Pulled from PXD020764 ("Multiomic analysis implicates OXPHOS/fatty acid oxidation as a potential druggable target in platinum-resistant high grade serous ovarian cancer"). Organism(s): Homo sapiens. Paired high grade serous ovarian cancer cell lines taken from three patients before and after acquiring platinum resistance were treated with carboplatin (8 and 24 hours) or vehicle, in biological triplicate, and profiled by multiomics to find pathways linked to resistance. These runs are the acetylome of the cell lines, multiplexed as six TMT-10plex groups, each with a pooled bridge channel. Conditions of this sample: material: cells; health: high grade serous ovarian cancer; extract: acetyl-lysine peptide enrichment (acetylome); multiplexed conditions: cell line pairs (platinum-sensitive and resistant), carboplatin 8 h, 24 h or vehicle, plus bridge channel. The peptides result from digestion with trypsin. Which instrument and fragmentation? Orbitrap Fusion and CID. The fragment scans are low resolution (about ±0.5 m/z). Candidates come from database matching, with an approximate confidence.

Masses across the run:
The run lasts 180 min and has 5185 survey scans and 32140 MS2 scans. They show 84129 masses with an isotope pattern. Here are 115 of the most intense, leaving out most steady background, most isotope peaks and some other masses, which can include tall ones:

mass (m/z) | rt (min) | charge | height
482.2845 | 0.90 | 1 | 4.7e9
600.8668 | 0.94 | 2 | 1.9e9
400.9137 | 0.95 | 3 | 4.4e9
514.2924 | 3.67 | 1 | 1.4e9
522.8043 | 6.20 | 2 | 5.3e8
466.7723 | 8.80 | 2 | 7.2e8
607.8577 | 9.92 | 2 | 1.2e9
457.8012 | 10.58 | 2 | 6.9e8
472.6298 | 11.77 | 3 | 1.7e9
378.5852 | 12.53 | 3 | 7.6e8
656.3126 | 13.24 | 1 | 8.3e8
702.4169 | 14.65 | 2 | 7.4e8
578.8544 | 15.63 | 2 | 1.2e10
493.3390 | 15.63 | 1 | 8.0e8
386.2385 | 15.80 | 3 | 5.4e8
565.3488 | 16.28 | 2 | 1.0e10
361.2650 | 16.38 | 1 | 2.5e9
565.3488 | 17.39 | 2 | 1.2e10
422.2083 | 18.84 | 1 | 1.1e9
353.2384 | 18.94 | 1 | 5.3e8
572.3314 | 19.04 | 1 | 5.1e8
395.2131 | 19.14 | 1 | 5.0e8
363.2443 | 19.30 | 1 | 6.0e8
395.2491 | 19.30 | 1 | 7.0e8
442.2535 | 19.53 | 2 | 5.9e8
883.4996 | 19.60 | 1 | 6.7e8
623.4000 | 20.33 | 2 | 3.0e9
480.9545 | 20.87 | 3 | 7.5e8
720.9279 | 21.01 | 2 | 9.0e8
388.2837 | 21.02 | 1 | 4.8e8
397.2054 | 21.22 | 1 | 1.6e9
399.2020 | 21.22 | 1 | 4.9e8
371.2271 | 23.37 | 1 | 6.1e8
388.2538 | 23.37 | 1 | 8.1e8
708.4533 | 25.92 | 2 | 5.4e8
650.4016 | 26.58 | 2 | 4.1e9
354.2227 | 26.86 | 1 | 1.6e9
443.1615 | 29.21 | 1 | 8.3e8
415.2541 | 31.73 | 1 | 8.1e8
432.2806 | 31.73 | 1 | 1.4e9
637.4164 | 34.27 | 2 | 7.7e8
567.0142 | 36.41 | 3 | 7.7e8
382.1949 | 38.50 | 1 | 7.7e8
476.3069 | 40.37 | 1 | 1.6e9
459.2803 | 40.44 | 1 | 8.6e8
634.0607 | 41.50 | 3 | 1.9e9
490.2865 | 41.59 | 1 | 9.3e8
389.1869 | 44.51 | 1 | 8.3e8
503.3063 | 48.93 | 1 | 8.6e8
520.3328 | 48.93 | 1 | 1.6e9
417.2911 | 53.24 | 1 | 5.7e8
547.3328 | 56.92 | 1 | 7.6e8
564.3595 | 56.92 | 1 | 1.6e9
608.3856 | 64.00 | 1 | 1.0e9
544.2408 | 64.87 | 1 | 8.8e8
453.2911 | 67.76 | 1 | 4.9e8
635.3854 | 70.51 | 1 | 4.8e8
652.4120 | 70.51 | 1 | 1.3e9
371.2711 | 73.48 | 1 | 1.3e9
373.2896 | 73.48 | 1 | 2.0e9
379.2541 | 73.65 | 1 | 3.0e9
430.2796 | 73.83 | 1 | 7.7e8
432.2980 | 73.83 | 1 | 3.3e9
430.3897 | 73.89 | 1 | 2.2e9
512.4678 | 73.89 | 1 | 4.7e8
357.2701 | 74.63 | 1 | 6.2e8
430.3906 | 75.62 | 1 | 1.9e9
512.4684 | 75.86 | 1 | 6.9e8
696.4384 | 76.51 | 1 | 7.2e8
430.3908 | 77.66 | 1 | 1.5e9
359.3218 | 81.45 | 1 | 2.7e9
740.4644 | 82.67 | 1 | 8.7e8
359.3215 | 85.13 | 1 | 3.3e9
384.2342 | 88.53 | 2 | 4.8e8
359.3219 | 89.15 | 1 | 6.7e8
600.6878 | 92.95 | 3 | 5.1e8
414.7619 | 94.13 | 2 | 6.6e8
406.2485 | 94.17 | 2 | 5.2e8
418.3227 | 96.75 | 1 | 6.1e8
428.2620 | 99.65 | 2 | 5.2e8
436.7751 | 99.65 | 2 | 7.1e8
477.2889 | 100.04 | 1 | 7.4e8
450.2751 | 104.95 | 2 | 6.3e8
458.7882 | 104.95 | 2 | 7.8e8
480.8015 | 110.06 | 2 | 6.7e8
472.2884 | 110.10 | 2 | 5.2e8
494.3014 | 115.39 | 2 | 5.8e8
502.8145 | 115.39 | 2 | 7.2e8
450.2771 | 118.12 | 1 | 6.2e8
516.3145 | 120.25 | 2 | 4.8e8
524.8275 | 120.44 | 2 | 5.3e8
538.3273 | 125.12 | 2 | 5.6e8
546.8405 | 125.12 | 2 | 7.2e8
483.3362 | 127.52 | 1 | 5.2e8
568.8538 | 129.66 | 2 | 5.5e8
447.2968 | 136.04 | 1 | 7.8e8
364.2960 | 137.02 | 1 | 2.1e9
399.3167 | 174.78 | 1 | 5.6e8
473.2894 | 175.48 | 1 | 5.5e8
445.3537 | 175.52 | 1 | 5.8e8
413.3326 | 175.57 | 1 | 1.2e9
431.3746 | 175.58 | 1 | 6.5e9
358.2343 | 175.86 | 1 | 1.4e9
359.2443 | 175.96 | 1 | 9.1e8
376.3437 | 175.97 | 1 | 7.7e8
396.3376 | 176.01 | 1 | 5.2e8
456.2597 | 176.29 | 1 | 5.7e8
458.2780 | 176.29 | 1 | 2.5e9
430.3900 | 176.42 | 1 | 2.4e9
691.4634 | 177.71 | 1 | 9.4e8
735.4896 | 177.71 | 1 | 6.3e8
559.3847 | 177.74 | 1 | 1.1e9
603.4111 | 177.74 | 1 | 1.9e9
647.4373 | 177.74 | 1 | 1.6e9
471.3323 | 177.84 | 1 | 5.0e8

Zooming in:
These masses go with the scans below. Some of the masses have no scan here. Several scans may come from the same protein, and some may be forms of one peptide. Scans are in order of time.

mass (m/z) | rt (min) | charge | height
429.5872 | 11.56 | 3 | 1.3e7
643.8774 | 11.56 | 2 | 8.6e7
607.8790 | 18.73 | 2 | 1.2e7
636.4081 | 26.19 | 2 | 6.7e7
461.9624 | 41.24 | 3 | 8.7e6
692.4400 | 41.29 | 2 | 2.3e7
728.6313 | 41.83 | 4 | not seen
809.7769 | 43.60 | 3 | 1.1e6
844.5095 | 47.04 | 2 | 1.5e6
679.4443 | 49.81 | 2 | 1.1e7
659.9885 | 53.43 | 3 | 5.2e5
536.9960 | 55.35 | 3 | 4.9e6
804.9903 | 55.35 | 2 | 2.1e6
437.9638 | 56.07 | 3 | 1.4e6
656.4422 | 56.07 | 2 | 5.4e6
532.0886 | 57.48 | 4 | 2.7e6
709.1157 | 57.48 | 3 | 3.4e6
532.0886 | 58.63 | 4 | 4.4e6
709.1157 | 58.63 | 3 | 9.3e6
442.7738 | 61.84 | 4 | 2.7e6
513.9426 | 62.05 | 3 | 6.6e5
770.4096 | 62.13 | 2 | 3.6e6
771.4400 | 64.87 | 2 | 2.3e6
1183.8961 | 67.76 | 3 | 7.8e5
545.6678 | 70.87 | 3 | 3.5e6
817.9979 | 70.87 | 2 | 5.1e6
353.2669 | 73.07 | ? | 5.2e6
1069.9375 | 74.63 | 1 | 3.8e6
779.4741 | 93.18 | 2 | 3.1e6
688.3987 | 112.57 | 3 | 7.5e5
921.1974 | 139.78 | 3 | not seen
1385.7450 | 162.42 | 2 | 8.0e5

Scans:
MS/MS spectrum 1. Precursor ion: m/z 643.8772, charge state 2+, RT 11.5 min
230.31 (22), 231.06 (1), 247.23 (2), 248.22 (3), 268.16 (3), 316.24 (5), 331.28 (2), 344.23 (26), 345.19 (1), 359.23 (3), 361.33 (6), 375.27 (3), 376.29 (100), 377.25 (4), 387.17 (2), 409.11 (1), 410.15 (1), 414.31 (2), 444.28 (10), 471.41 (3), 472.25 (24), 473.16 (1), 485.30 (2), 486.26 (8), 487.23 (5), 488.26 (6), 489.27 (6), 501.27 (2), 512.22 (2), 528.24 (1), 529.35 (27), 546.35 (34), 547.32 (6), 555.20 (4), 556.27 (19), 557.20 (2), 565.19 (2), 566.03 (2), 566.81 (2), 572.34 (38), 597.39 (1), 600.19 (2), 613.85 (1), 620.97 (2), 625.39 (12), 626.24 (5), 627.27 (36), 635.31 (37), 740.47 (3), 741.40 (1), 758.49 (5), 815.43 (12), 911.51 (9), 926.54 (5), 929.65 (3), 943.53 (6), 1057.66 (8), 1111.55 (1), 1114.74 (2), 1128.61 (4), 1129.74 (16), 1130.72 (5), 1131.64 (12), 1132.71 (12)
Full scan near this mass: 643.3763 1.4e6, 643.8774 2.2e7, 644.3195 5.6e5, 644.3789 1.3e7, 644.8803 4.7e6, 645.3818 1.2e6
Interpretation: (+229.16)-NQGDPK(+42.01)K(+229.16)
Est. probability: 95%
Runners-up: none in contention
Assignments: 316.24 a1; 344.23 b1; 359.23 y1-NH3; 376.29 y1; 377.25 y1 13C; 444.28 a2; 472.25 b2; 473.16 b2 13C; 501.27 a3; 512.22 b3-NH3; 529.35 b3; 546.35 y2; 547.32 y2 13C; 625.39 y3-H2O; 627.27 b4-NH3; 635.31 prec-H2O++; 740.47 y4-H2O; 758.49 y4; 815.43 y5; 911.51 b6; 926.54 y6-NH3; 943.53 y6

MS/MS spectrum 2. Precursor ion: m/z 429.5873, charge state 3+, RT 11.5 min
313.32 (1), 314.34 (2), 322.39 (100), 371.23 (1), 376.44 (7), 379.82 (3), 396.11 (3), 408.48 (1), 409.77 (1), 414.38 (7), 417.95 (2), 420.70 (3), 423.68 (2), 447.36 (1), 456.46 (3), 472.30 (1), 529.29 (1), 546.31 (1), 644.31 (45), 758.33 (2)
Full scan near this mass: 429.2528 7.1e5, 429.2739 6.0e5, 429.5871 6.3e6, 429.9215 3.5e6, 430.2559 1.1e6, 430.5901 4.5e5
Same neutral mass as scan 1, at another charge and at about the same time. Shared peaks include scan 1's b2, y1 and y4.
Interpretation: (+229.16)-NQGDPK(+42.01)K(+229.16)
Est. probability: 99%
Runners-up: none in contention
Assignments: 322.39 y3++ or b4++; 376.44 y1; 379.82 y4++; 423.68 prec-H2O+++; 456.46 b6++; 472.30 b2; 644.31 b4; 758.33 y4

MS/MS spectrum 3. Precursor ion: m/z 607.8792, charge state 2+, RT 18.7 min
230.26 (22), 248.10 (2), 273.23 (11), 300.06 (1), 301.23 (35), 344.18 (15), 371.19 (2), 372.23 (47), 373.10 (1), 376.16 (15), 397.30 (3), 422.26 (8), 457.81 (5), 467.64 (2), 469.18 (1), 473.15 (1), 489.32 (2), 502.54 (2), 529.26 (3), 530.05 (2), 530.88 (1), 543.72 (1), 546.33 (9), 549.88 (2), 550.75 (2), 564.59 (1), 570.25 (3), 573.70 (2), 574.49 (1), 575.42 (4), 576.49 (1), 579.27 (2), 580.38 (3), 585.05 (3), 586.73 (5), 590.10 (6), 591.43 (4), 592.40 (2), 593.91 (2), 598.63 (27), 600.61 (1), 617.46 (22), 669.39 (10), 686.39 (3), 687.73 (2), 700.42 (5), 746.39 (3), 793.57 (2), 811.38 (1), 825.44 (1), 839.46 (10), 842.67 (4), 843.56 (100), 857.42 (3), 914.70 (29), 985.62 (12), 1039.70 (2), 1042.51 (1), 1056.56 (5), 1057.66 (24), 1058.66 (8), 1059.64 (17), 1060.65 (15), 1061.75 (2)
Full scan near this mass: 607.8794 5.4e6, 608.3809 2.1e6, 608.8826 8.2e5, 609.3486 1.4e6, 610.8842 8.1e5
Interpretation: (+229.16)-AAPEAK(+42.01)K(+229.16)
Est. probability: 99%
Runners-up: none in contention
Assignments: 273.23 a1; 301.23 b1; 344.18 a2; 372.23 b2; 373.10 b2 13C; 376.16 y1; 422.26 y5++; 457.81 y6++; 546.33 y2; 580.38 b4-H2O; 617.46 y3; 669.39 b5; 746.39 y4; 839.46 b6; 843.56 y5; 914.70 y6

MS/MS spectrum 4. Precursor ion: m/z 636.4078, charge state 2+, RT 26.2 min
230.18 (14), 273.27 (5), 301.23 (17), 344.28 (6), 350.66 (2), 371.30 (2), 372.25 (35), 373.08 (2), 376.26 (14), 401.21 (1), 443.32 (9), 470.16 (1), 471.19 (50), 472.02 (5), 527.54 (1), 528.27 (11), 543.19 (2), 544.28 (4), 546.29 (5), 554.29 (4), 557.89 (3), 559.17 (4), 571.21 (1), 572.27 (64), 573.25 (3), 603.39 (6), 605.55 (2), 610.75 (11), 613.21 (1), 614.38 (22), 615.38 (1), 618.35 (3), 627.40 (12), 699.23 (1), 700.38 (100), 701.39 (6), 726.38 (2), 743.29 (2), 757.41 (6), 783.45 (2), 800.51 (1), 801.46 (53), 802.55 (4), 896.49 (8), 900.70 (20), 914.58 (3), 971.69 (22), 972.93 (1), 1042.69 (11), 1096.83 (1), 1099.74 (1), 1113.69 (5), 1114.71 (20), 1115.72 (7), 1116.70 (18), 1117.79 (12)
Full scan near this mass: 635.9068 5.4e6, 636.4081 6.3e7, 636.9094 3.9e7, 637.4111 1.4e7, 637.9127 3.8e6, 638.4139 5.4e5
Interpretation: (+229.16)-AAVTPGK(+42.01)K(+229.16)
Est. probability: 99%
Runners-up: none in contention
Assignments: 273.27 a1; 301.23 b1; 344.28 a2; 350.66 y4++; 372.25 b2; 373.08 b2 13C; 376.26 y1; 443.32 a3; 471.19 b3; 472.02 b3 13C; 528.27 y2-H2O; 544.28 a4; 546.29 y2; 554.29 b4-H2O; 572.27 b4; 573.25 b4 13C; 603.39 y3; 627.40 prec-H2O++; 700.38 y4; 701.39 y4 13C; 726.38 b6; 783.45 y5-H2O; 801.46 y5; 802.55 y5 13C; 896.49 b7; 900.70 y6; 971.69 y7

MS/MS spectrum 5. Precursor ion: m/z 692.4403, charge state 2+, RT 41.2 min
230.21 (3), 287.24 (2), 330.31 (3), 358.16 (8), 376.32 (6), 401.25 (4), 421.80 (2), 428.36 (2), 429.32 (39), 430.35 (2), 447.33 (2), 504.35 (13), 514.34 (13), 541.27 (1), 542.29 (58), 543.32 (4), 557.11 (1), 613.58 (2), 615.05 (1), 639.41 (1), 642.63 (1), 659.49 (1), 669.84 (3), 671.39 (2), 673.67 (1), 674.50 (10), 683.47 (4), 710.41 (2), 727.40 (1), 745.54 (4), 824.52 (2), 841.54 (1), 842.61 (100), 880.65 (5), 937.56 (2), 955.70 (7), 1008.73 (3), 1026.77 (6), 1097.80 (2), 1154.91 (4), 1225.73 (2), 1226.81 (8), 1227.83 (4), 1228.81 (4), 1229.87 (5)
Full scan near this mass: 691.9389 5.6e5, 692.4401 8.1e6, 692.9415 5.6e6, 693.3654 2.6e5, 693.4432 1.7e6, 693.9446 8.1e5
Interpretation: (+229.16)-GAAIPAK(+42.01)GAK(+229.16)
Est. probability: 99%
Runners-up: none in contention
Assignments: 287.24 b1; 330.31 a2; 358.16 b2; 376.32 y1; 401.25 a3; 421.80 y6++; 429.32 b3; 447.33 y2; 504.35 y3; 542.29 b4; 543.32 b4 13C; 674.50 y4; 683.47 prec-H2O++; 710.41 b6; 745.54 y5; 842.61 y6; 880.65 b7; 955.70 y7; 1026.77 y8

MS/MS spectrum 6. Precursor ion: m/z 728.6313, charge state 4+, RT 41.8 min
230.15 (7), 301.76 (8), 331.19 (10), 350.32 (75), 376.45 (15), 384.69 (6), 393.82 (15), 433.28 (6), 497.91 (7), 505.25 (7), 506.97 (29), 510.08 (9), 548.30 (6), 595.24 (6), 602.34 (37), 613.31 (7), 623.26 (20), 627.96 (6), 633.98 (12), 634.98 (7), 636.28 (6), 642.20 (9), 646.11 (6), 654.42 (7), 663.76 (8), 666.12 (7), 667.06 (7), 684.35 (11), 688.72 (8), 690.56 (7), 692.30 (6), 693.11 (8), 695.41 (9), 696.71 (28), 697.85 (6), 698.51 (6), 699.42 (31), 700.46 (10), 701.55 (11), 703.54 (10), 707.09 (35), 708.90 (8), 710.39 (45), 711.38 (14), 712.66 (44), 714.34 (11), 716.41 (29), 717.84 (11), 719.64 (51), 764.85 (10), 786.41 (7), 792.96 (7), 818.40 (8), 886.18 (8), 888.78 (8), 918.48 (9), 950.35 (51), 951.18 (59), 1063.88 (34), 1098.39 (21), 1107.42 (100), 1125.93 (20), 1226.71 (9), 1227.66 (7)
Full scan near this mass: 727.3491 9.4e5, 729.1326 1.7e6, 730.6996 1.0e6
Interpretation: (+229.16)-EK(+229.16)TPSPK(+42.01)EEDEEPESPPEK(+229.16)
Est. probability: 99%
Runners-up: none in contention
Assignments: 301.76 y3++; 331.19 a1; 350.32 y4++; 376.45 y1; 393.82 y5++; 505.25 y2; 506.97 y7++; 602.34 y3; 633.98 b12+++; 636.28 y9++; 684.35 y10-H2O++; 698.51 b2-H2O; 699.42 y4; 700.46 y4 13C; 716.41 b2; 786.41 y5; 886.18 b11++; 950.35 b12++; 1063.88 b14++; 1107.42 b15++

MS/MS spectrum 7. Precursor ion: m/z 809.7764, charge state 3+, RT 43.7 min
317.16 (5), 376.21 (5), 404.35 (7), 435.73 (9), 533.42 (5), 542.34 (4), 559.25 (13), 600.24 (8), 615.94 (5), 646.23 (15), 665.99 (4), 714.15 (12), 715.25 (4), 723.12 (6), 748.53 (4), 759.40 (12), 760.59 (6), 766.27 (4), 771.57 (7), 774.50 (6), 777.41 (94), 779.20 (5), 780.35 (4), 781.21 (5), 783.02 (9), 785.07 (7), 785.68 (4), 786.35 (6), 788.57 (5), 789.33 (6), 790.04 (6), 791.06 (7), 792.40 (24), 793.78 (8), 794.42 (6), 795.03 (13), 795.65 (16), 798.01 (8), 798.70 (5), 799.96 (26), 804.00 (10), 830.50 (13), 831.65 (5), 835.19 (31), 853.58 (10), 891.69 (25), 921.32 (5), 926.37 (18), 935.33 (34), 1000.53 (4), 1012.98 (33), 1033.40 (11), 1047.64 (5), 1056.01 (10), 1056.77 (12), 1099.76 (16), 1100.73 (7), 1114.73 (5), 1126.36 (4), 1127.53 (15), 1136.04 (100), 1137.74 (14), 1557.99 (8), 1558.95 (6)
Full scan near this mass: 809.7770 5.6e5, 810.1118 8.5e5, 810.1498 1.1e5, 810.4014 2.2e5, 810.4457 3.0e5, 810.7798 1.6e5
Interpretation: (+229.16)-SSPVNRPSSATNK(+42.01)ALSPVTSR
Est. probability: 99%
Runners-up: none in contention
Assignments: 317.16 b1; 376.21 a2; 404.35 b2; 435.73 b6++; 542.34 y5-NH3; 559.25 y5; 600.24 b4; 646.23 y6; 714.15 b5 or b12++; 759.40 y7; 760.59 y7 13C; 804.00 prec-H2O+++; 830.50 y8; 831.65 y8 13C; 835.19 b14++; 891.69 b15++; 926.37 b16-H2O++ or b16-NH3++; 935.33 b16++; 1000.53 y9; 1012.98 y19++; 1033.40 b18++; 1056.01 y20++; 1114.73 y10; 1127.53 b20++; 1557.99 y15; 1558.95 y15 13C

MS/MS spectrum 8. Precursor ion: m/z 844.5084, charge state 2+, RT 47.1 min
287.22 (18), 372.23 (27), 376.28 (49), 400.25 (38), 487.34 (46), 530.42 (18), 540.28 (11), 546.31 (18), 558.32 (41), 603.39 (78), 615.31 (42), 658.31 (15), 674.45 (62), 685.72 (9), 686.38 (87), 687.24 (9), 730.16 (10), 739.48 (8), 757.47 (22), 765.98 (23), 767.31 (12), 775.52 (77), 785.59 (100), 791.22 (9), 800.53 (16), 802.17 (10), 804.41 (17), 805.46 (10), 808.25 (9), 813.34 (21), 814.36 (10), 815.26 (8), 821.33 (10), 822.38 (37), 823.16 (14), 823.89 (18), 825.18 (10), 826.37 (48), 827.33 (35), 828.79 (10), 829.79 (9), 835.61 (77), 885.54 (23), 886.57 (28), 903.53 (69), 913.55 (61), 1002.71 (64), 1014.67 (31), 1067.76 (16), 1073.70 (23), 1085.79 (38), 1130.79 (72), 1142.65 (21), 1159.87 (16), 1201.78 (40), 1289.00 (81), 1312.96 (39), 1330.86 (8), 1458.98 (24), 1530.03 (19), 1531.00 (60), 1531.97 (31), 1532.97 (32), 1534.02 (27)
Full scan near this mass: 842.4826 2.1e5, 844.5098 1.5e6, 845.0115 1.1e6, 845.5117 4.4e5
Interpretation: (+229.16)-GISAGAVQTAGK(+42.01)K(+229.16)
Est. probability: 99%
Runners-up: none in contention
Assignments: 287.22 b1; 372.23 a2; 376.28 y1; 400.25 b2; 487.34 b3; 530.42 a4; 540.28 b4-H2O; 546.31 y2; 558.32 b4; 603.39 y3; 615.31 b5; 674.45 y4; 686.38 b6; 687.24 b6 13C; 757.47 y5-H2O or a7; 775.52 y5; 785.59 b7; 835.61 prec-H2O++; 885.54 y6-H2O or a8; 886.57 y6-NH3; 903.53 y6; 913.55 b8; 1002.71 y7; 1014.67 b9; 1067.76 b10-H2O; 1073.70 y8; 1085.79 b10; 1130.79 y9; 1142.65 b11; 1201.78 y10; 1289.00 y11; 1312.96 b12

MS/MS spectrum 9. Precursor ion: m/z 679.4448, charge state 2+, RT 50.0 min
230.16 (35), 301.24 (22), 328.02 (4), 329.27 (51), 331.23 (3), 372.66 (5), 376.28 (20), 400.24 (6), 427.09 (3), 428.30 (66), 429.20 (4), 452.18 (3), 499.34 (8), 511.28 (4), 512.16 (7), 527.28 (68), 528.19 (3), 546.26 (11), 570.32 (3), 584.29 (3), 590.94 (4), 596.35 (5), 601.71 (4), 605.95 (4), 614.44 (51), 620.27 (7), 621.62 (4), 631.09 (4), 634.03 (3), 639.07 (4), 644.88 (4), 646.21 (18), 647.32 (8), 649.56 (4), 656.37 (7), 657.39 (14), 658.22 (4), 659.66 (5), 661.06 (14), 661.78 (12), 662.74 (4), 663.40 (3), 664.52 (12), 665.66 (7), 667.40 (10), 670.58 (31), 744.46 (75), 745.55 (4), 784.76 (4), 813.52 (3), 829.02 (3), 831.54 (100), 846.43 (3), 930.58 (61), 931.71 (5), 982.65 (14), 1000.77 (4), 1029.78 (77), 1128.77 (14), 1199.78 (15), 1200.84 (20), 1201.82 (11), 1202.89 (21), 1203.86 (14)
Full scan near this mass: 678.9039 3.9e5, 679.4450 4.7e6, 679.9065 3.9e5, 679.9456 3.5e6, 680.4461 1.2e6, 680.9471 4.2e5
Interpretation: (+229.16)-VVVSPTK(+42.01)K(+229.16)
Est. probability: 99%
Runners-up: none in contention
Assignments: 301.24 a1; 329.27 b1; 376.28 y1; 400.24 a2; 428.30 b2; 429.20 b2 13C; 499.34 a3; 527.28 b3; 528.19 b3 13C; 546.26 y2; 596.35 b4-H2O; 614.44 b4; 670.58 prec-H2O++; 744.46 y4; 745.55 y4 13C; 813.52 y5-H2O; 831.54 y5; 930.58 y6; 931.71 y6 13C; 982.65 b7; 1029.78 y7

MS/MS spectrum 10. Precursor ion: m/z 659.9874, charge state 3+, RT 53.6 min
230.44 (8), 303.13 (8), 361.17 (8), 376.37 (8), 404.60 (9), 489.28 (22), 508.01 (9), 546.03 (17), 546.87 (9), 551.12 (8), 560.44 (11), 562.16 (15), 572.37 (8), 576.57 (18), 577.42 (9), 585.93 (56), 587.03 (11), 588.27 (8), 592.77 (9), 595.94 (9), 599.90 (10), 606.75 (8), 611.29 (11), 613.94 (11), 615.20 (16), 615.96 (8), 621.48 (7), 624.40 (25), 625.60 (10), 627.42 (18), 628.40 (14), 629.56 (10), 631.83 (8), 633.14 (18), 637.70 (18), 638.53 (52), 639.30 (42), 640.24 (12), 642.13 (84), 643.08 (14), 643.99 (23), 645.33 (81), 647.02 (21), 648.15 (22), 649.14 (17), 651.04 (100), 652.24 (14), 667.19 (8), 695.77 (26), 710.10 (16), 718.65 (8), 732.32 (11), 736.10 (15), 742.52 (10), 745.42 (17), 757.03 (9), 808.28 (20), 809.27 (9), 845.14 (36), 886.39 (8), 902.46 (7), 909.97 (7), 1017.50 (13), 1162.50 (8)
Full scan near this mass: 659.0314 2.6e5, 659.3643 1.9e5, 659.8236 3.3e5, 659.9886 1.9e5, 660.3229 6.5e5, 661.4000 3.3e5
Interpretation: (+229.16)-DYSSGFGGK(+42.01)YGVQADR
Est. probability: 99%
Runners-up: none in contention
Assignments: 361.17 y3; 489.28 y4; 585.93 b9++; 645.33 y6; 667.19 b10++; 695.77 b11++; 736.10 y14++; 745.42 b12++; 808.28 y7; 809.27 y7 13C; 845.14 b14++; 886.39 b6; 902.46 b15++

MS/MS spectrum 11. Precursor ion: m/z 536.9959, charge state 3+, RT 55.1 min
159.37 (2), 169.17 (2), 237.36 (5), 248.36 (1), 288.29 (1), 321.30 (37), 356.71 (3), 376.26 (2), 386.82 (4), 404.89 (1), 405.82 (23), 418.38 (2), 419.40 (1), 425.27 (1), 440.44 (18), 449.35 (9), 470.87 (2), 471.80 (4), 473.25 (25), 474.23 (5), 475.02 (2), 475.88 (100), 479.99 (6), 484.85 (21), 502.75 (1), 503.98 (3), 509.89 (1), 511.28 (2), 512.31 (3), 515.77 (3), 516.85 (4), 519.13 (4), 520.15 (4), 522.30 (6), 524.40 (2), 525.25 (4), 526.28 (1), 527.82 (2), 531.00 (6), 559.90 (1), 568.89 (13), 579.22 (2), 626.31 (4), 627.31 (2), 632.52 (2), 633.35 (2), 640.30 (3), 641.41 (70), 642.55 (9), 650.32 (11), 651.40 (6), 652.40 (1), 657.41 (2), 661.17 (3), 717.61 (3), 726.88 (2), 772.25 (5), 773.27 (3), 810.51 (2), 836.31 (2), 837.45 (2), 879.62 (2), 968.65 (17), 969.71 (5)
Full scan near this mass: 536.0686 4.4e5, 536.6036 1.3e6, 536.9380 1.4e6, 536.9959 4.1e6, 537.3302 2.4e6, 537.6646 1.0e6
Interpretation: (+229.16)-PELAK(+42.01)SAPAPK(+229.16)
Est. probability: 99%
Runners-up: none in contention
Assignments: 237.36 y2++; 321.30 y4++; 356.71 y5++; 376.26 y1; 405.82 b5++; 440.44 b6-H2O++; 449.35 b6++; 473.25 y2; 474.23 y2 13C; 475.88 b7-H2O++; 484.85 b7++; 640.30 b4; 641.41 y4; 642.55 y4 13C; 968.65 b7

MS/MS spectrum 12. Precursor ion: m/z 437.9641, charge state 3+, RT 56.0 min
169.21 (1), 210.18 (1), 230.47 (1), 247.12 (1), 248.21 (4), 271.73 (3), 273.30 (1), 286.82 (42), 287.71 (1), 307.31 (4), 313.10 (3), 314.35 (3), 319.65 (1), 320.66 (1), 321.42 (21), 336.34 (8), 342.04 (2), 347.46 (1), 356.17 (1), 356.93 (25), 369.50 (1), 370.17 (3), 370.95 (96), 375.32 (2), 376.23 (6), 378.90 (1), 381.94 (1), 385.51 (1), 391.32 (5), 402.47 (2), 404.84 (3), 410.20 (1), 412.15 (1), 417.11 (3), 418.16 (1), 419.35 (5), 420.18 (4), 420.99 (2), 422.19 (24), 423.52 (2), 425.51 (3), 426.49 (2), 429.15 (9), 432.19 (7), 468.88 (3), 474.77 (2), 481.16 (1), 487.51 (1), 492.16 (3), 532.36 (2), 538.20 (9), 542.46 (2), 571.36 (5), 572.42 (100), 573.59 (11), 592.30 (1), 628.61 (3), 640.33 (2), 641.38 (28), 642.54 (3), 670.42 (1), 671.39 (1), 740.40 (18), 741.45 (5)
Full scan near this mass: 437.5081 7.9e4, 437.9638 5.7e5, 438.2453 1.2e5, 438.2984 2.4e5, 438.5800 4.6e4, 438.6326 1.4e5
Interpretation: (+229.16)-AAK(+42.01)VVPVK(+229.16)
Est. probability: 95%
Runners-up: none in contention
Assignments: 271.73 b3++; 286.82 y3++; 321.42 b4++; 336.34 y4++; 370.95 b5++; 376.23 y1; 419.35 b6++; 468.88 b7++; 542.46 b3; 572.42 y3; 573.59 y3 13C; 641.38 b4; 642.54 b4 13C; 740.40 b5; 741.45 b5 13C

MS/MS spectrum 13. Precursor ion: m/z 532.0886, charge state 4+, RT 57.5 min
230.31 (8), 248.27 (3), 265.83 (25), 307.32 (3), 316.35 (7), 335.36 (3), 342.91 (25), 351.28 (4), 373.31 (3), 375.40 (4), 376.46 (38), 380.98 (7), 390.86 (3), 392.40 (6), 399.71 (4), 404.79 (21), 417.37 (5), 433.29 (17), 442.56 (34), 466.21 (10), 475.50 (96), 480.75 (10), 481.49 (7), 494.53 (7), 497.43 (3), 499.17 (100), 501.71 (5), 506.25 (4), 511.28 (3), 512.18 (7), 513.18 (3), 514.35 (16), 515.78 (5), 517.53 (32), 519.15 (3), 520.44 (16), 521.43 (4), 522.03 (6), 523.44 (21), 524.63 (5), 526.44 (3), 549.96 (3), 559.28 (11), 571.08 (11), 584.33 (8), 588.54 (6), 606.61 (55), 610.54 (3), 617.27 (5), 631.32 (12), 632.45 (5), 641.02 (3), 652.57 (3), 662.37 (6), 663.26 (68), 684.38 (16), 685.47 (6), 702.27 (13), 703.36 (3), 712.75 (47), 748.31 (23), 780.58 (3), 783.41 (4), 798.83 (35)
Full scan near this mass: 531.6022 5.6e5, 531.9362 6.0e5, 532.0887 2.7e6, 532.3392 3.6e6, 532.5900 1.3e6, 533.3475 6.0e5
Interpretation: (+229.16)-K(+229.16)GATPGK(+42.01)ALVATPGK(+229.16)
Est. probability: 99%
Runners-up: none in contention
Assignments: 265.83 y3++; 376.46 y1; 433.29 y2; 442.56 b9+++; 475.50 b10+++; 499.17 b11+++; 559.28 a1 or b13-H2O+++; 571.08 b7++; 606.61 b8++; 631.32 y4; 632.45 y4 13C; 663.26 b9++; 684.38 y5-H2O; 685.47 y5-H2O 13C; 702.27 y5; 703.36 y5 13C; 712.75 b10++; 748.31 b11++; 798.83 b12++

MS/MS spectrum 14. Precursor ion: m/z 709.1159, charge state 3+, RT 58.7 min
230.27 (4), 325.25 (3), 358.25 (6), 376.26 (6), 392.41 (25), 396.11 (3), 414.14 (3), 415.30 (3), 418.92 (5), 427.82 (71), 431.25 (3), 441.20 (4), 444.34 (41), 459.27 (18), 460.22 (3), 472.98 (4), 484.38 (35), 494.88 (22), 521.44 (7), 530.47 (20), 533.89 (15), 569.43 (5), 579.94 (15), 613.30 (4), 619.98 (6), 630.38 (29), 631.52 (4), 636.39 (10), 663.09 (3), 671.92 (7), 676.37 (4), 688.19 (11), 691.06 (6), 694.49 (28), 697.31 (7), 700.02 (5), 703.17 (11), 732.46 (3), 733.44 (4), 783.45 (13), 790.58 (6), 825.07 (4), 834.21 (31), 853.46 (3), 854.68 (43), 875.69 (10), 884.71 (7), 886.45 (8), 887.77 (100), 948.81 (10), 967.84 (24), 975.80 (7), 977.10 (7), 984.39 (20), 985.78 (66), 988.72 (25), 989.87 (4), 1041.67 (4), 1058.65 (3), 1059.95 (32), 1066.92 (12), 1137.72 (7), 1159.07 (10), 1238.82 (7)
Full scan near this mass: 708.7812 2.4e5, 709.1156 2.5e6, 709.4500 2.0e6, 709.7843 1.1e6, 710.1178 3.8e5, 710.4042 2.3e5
Interpretation: (+229.16)-GATPGK(+42.01)ALVATPGK(+229.16)K(+229.16)
Est. probability: 99%
Runners-up: none in contention
Assignments: 392.41 b6++; 396.11 y3++; 427.82 b7++; 444.34 y4++; 459.27 b3; 460.22 b3 13C; 484.38 b8++; 494.88 y5++; 530.47 y6++; 533.89 b9++; 569.43 b10++; 579.94 y7++; 619.98 b11++; 636.39 y8++; 688.19 b13-H2O++; 697.31 b13++; 783.45 b6; 790.58 y3; 834.21 y12++; 854.68 b7; 875.69 b14++ or y13-H2O++; 884.71 y13++; 887.77 y4; 967.84 b8; 988.72 y5; 989.87 y5 13C; 1059.95 y6; 1066.92 b9; 1137.72 b10; 1159.07 y7; 1238.82 b11

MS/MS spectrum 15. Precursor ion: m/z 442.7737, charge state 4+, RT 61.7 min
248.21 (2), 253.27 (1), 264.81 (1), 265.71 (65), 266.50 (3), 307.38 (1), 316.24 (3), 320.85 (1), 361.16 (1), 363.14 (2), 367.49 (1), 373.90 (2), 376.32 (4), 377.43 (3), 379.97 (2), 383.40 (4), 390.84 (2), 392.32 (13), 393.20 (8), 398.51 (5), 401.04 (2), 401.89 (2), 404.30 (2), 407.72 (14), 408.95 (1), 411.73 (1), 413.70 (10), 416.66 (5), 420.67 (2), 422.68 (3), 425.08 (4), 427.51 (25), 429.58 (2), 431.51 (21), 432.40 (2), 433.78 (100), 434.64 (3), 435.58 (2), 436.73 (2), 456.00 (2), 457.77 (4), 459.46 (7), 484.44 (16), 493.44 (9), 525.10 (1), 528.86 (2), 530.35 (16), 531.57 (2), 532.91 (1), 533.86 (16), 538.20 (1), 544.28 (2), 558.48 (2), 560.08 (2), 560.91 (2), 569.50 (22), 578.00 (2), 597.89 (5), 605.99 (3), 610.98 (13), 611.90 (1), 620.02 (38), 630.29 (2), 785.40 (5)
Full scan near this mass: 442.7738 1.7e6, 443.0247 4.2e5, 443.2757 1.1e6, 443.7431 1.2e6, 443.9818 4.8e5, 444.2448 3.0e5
Against scan 13, this peptide measures about 357.26 Da lighter. Recurring here: scan 13's y1, y2 and y3++. Moved by the same mass, divided by the ion's charge: scan 13's b7++ to 392.32 (b6++ here), b10++ to 533.86 (b9++ here), b12++ to 620.02 (b11++ here).
Interpretation: (+229.16)-GATPGK(+42.01)ALVATPGK(+229.16)
Est. probability: 99%
Runners-up: none in contention
Assignments: 265.71 y3++; 376.32 y1; 392.32 b6++; 431.51 a3 or y11-H2O+++; 433.78 y2; 434.64 y2 13C; 459.46 b3; 484.44 b8++ or y8-H2O++; 493.44 y8++; 530.35 y3; 533.86 b9++; 569.50 b10++ or y9-H2O++; 610.98 b11-H2O++; 620.02 b11++

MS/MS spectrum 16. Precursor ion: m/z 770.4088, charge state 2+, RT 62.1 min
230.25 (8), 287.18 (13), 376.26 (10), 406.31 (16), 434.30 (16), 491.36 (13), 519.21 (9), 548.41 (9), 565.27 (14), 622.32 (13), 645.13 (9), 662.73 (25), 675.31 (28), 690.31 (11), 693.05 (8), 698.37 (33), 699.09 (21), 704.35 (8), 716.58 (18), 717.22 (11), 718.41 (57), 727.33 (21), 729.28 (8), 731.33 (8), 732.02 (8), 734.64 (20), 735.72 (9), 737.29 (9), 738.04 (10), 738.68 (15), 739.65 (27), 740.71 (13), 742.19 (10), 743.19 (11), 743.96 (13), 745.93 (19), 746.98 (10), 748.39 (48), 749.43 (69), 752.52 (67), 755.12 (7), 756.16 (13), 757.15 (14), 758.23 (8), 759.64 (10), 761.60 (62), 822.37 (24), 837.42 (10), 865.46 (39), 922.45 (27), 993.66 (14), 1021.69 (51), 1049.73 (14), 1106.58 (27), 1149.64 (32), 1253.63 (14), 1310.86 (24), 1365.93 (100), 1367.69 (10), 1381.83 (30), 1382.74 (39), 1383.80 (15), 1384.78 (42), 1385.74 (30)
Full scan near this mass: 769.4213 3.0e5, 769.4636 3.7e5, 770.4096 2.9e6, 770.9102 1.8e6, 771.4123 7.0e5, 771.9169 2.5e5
Interpretation: (+229.16)-GFGGK(+42.01)FGVQTDR
Est. probability: 99%
Runners-up: none in contention
Assignments: 287.18 b1; 406.31 a2; 434.30 b2; 491.36 b3; 519.21 y4; 548.41 b4; 675.31 y6; 718.41 b5; 761.60 prec-H2O++; 822.37 y7; 865.46 b6; 922.45 b7; 1021.69 b8; 1106.58 y10; 1149.64 b9; 1253.63 y11

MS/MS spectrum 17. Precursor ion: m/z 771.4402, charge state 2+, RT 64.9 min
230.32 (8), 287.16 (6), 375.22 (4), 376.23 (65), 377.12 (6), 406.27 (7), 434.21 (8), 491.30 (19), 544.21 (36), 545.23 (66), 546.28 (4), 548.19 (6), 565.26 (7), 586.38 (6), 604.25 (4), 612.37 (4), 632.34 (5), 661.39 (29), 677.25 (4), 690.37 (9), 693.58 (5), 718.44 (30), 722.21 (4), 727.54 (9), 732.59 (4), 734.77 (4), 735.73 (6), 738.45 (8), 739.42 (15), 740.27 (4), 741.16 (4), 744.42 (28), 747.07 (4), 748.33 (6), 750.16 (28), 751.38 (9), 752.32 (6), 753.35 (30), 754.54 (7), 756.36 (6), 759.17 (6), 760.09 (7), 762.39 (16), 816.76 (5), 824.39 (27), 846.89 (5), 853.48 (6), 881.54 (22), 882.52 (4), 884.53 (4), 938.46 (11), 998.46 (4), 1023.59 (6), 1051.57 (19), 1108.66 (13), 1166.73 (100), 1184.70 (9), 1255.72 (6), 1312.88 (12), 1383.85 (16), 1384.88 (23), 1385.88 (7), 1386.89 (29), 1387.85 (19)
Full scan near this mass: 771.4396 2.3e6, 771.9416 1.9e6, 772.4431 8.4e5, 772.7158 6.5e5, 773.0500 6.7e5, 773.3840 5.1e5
Interpretation: (+229.16)-GFGGK(+42.01)YGIDK(+229.16)
Est. probability: 99%
Runners-up: none in contention
Assignments: 287.16 b1; 376.23 y1; 377.12 y1 13C; 406.27 a2; 434.21 b2; 491.30 b3 or y2; 548.19 b4; 586.38 y3-H2O; 604.25 y3; 661.39 y4; 690.37 a5; 718.44 b5; 762.39 prec-H2O++; 824.39 y5; 853.48 a6; 881.54 b6; 882.52 b6 13C; 938.46 b7; 1023.59 a8; 1051.57 y7 or b8; 1108.66 y8; 1166.73 b9; 1255.72 y9

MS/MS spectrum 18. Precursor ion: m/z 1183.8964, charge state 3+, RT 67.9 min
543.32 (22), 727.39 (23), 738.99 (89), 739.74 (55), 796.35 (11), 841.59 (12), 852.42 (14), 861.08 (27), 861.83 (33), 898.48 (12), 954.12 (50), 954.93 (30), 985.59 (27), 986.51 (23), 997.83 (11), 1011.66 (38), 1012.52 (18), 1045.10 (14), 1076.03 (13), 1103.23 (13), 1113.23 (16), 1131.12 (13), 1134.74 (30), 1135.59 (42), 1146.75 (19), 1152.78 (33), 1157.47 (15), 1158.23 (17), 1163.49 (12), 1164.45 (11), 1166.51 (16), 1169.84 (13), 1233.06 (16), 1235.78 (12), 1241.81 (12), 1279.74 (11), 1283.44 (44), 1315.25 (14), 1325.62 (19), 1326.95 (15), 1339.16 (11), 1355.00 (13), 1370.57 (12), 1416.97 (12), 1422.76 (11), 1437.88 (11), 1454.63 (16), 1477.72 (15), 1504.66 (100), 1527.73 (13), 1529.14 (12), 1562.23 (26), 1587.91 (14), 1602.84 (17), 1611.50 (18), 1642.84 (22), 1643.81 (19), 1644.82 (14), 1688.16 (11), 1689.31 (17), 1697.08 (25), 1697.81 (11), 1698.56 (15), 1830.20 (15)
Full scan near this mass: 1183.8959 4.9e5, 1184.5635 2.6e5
Interpretation: (+229.16)-VVDYSQFQESDDADEDYGRDSGPPTK(+42.01)K(+229.16) with an M+1 precursor
Est. probability: 75%
Runners-up: (+229.16)-VVDYSQFQ(+0.98)ESDDADEDYGRDSGPPTK(+42.01)K(+229.16), 10%
Deamidation and a 13C precursor both add about 1 Da.
Assignments, assuming the first: 543.32 b3; 727.39 y4-NH3; 738.99 y11++; 841.59 y5; 861.08 y13++; 898.48 y6; 954.12 y15++; 985.59 y7; 1011.66 y16++; 1325.62 b9; 1355.00 b22++; 1527.73 b11; 1642.84 b12; 1643.81 b12 13C

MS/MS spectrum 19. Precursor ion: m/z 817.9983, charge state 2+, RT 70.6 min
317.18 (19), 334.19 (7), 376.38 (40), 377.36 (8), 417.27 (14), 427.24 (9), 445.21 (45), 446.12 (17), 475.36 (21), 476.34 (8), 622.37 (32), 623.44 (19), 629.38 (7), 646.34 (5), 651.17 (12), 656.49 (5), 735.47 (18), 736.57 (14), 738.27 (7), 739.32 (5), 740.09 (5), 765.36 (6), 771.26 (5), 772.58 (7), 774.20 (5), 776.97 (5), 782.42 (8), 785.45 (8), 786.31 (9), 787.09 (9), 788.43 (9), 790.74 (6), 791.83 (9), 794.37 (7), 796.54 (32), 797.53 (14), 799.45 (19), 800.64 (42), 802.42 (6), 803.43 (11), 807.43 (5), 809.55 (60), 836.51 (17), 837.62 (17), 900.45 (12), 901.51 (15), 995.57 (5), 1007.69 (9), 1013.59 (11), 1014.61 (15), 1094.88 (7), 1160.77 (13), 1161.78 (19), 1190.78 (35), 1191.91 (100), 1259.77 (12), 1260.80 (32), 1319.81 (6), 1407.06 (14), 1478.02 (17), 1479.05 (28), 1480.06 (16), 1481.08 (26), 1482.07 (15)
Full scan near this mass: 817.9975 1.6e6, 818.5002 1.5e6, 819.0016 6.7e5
Interpretation: (+229.16)-SQPSK(+42.01)TLFVK(+229.16)
Est. probability: 99%
Runners-up: none in contention
Assignments: 317.18 b1; 376.38 y1; 377.36 y1 13C; 417.27 a2; 427.24 b2-H2O; 445.21 b2; 446.12 b2 13C; 475.36 y2; 476.34 y2 13C; 622.37 y3; 629.38 b4; 735.47 y4; 782.42 b5-NH3; 799.45 b5; 836.51 y5; 900.45 b6; 995.57 b7-H2O; 1013.59 b7; 1160.77 b8; 1190.78 y8; 1259.77 b9

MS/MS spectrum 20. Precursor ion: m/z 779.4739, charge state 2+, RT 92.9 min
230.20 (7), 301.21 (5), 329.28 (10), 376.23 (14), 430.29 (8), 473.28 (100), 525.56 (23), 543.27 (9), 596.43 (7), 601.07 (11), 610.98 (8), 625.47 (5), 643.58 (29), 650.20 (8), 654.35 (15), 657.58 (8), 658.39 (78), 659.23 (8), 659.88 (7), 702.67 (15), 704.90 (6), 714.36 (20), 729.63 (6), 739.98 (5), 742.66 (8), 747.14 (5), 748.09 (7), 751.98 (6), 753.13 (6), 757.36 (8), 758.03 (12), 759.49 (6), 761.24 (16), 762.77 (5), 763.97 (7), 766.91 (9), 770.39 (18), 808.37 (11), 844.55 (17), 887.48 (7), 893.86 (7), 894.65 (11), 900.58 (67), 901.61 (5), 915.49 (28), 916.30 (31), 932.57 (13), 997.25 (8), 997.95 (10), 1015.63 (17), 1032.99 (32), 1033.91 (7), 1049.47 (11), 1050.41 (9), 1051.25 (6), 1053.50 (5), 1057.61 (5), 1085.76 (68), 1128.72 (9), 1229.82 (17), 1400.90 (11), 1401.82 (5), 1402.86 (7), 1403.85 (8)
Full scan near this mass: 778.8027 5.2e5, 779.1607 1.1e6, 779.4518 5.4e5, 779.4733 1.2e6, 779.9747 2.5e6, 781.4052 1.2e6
Interpretation: (+229.16)-VTLDWAK(+42.01)PK(+229.16)
Est. probability: 99%
Runners-up: none in contention
Assignments: 301.21 a1; 329.28 b1; 376.23 y1; 430.29 b2; 473.28 y2; 525.56 b3-H2O; 543.27 b3; 625.47 y3-H2O; 643.58 y3; 658.39 b4; 659.23 b4 13C; 714.36 y4; 770.39 prec-H2O++; 844.55 b5; 887.48 a6; 900.58 y5; 901.61 y5 13C; 915.49 b6; 1015.63 y6; 1057.61 a7; 1085.76 b7; 1128.72 y7; 1229.82 y8

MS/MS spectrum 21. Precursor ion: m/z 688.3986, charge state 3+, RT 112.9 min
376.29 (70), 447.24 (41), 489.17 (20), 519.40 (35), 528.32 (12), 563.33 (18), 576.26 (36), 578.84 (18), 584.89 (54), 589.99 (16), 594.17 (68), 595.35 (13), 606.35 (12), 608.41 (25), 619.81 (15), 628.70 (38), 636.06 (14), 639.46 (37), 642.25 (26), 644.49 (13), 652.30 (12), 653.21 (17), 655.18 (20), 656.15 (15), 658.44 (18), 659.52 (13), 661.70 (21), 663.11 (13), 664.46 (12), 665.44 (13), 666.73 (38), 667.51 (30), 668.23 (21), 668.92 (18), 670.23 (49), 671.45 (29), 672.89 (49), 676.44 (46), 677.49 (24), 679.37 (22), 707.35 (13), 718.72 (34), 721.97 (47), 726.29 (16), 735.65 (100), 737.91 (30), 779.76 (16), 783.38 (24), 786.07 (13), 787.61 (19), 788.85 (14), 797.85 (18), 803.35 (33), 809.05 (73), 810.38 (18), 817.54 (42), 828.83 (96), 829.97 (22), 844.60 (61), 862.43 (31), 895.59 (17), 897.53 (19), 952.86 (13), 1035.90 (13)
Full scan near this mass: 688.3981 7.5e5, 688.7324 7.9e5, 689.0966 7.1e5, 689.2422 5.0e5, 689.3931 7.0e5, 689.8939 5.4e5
Interpretation: (+229.16)-SAPELK(+42.01)TGISDVFAK(+229.16)
Est. probability: 99%
Runners-up: none in contention
Assignments: 376.29 y1; 447.24 y2; 528.32 b8++; 584.89 b9++; 594.17 y3; 595.35 y3 13C; 628.70 b10++; 668.92 y10++; 735.65 b12++; 809.05 b13++; 844.60 b14++; 895.59 y6; 897.53 b6

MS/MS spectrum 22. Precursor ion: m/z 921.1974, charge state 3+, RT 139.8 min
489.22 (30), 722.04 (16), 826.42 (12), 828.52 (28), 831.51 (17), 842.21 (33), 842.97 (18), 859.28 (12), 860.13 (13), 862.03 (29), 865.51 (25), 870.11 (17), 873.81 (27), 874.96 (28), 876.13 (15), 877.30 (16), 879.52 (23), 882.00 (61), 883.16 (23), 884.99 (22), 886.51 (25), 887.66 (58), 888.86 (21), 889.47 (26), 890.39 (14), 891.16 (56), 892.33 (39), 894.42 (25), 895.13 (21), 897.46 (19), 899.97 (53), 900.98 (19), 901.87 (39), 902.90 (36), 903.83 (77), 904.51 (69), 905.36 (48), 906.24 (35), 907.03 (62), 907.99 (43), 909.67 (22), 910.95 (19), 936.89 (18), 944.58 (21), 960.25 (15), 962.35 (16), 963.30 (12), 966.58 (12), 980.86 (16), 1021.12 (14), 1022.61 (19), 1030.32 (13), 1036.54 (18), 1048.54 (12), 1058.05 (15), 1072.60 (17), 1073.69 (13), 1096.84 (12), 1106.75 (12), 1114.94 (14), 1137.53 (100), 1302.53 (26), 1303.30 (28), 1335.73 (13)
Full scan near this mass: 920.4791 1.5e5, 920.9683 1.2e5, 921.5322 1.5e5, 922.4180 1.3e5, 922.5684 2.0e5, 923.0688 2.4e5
Interpretation: (+42.01)-TSFRLALIQLQISSIK(+229.16)SDNVTR
Est. probability: 90%
Runners-up: none in contention
Assignments: 489.22 y4; 831.51 b7; 873.81 y21+++; 909.67 y14++; 944.58 b8; 1022.61 y16++; 1048.54 y7; 1058.05 y17++; 1072.60 b9; 1073.69 b9 13C; 1114.94 y18++; 1137.53 b18++; 1335.73 y10

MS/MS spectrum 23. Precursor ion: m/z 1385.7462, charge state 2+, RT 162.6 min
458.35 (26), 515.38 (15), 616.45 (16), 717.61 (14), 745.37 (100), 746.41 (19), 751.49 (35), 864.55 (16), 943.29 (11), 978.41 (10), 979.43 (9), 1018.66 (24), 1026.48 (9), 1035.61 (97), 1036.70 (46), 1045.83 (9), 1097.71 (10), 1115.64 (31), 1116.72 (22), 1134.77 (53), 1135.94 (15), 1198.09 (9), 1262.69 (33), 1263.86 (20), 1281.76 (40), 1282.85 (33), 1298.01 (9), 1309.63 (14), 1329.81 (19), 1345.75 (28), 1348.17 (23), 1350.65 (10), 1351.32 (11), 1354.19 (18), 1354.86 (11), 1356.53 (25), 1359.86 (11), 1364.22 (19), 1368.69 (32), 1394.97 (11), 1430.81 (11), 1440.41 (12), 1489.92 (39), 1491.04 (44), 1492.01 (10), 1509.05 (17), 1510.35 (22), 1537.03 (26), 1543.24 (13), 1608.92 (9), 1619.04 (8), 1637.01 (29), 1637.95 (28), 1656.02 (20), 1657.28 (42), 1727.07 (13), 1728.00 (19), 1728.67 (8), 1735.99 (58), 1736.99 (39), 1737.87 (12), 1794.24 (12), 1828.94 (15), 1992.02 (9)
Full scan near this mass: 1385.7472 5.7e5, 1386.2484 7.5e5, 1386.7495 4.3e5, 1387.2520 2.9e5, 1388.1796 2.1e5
Interpretation: (+229.16)-VEGTEPTTAFNLFVGNLNFNK(+229.16)
Est. probability: 99%
Runners-up: none in contention
Assignments: 458.35 b2; 515.38 b3; 616.45 b4; 745.37 b5; 746.41 b5 13C; 751.49 y4; 864.55 y5; 1018.66 y7-NH3; 1035.61 y7; 1036.70 y7 13C; 1097.71 b9-H2O; 1115.64 b9; 1134.77 y8; 1135.94 y8 13C; 1262.69 b10; 1263.86 b10 13C; 1281.76 y9; 1282.85 y9 13C; 1394.97 y10; 1489.92 b12; 1491.04 b12 13C; 1509.05 y11; 1608.92 a13; 1637.01 b13; 1637.95 b13 13C; 1656.02 y12; 1727.07 y13; 1735.99 b14; 1736.99 b14 13C

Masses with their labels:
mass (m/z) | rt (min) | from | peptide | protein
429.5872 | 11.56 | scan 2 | (+229.16)-NQGDPK(+42.01)K(+229.16) | NCL
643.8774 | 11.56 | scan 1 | (+229.16)-NQGDPK(+42.01)K(+229.16) | NCL
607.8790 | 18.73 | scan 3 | (+229.16)-AAPEAK(+42.01)K(+229.16) | NCL
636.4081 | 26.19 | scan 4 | (+229.16)-AAVTPGK(+42.01)K(+229.16) | NCL
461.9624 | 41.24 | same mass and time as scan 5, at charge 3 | (+229.16)-GAAIPAK(+42.01)GAK(+229.16) | NCL
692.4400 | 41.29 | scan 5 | (+229.16)-GAAIPAK(+42.01)GAK(+229.16) | NCL
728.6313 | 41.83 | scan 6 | (+229.16)-EK(+229.16)TPSPK(+42.01)EEDEEPESPPEK(+229.16) | NUCKS1
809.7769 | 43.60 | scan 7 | (+229.16)-SSPVNRPSSATNK(+42.01)ALSPVTSR | EP400
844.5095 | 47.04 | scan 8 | (+229.16)-GISAGAVQTAGK(+42.01)K(+229.16) | NOP2
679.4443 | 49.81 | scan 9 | (+229.16)-VVVSPTK(+42.01)K(+229.16) | NCL
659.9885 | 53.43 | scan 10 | (+229.16)-DYSSGFGGK(+42.01)YGVQADR | CTTN
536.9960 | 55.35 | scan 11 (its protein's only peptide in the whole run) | (+229.16)-PELAK(+42.01)SAPAPK(+229.16) | H2BC13 (rests on one peptide)
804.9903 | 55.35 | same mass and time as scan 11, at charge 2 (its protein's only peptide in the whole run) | (+229.16)-PELAK(+42.01)SAPAPK(+229.16) | H2BC13 (rests on one peptide)
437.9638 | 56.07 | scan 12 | (+229.16)-AAK(+42.01)VVPVK(+229.16) | NCL
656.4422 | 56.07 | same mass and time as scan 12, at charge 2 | (+229.16)-AAK(+42.01)VVPVK(+229.16) | NCL
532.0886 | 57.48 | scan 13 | (+229.16)-K(+229.16)GATPGK(+42.01)ALVATPGK(+229.16) | NCL
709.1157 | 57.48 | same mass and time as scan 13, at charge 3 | (+229.16)-K(+229.16)GATPGK(+42.01)ALVATPGK(+229.16) | NCL
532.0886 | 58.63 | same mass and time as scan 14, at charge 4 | (+229.16)-GATPGK(+42.01)ALVATPGK(+229.16)K(+229.16) | NCL
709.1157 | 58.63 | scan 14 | (+229.16)-GATPGK(+42.01)ALVATPGK(+229.16)K(+229.16) | NCL
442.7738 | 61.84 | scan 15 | (+229.16)-GATPGK(+42.01)ALVATPGK(+229.16) | NCL
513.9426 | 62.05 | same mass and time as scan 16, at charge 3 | (+229.16)-GFGGK(+42.01)FGVQTDR | CTTN
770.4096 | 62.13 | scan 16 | (+229.16)-GFGGK(+42.01)FGVQTDR | CTTN
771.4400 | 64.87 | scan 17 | (+229.16)-GFGGK(+42.01)YGIDK(+229.16) | CTTN
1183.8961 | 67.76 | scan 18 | (+229.16)-VVDYSQFQESDDADEDYGRDSGPPTK(+42.01)K(+229.16) with an M+1 precursor (uncertain) | NUCKS1
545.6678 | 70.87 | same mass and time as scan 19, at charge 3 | (+229.16)-SQPSK(+42.01)TLFVK(+229.16) | NCL
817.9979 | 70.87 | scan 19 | (+229.16)-SQPSK(+42.01)TLFVK(+229.16) | NCL
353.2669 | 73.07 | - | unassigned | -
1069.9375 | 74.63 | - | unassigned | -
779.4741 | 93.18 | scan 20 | (+229.16)-VTLDWAK(+42.01)PK(+229.16) | NCL
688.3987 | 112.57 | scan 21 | (+229.16)-SAPELK(+42.01)TGISDVFAK(+229.16) | NCL
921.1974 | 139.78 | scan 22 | (+42.01)-TSFRLALIQLQISSIK(+229.16)SDNVTR | NIT2
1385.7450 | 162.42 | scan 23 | (+229.16)-VEGTEPTTAFNLFVGNLNFNK(+229.16) | NCL

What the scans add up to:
- Scans 1, 2, 3, 4, 5, 9, 12, 13, 14, 15, 19, 20, 21 and 23: 13 peptides of Nucleolin (NCL, P19338). These scans cover residues 10-16, 64-71, 81-88, 110-135, 221-228, 289-295, 298-333, 568-577 and 640-648 of its 710 residues.
- Scans 6 and 18: 2 peptides of Nuclear ubiquitous casein and cyclin-dependent kinase substrate 1 (NUCKS1, Q9H1E3). These scans cover residues 10-36 and 200-218 of its 243 residues.
- Scans 10, 16 and 17: 3 peptides of Src substrate cortactin (CTTN, Q14247). These scans cover residues 153-168, 194-203 and 231-242 of its 550 residues.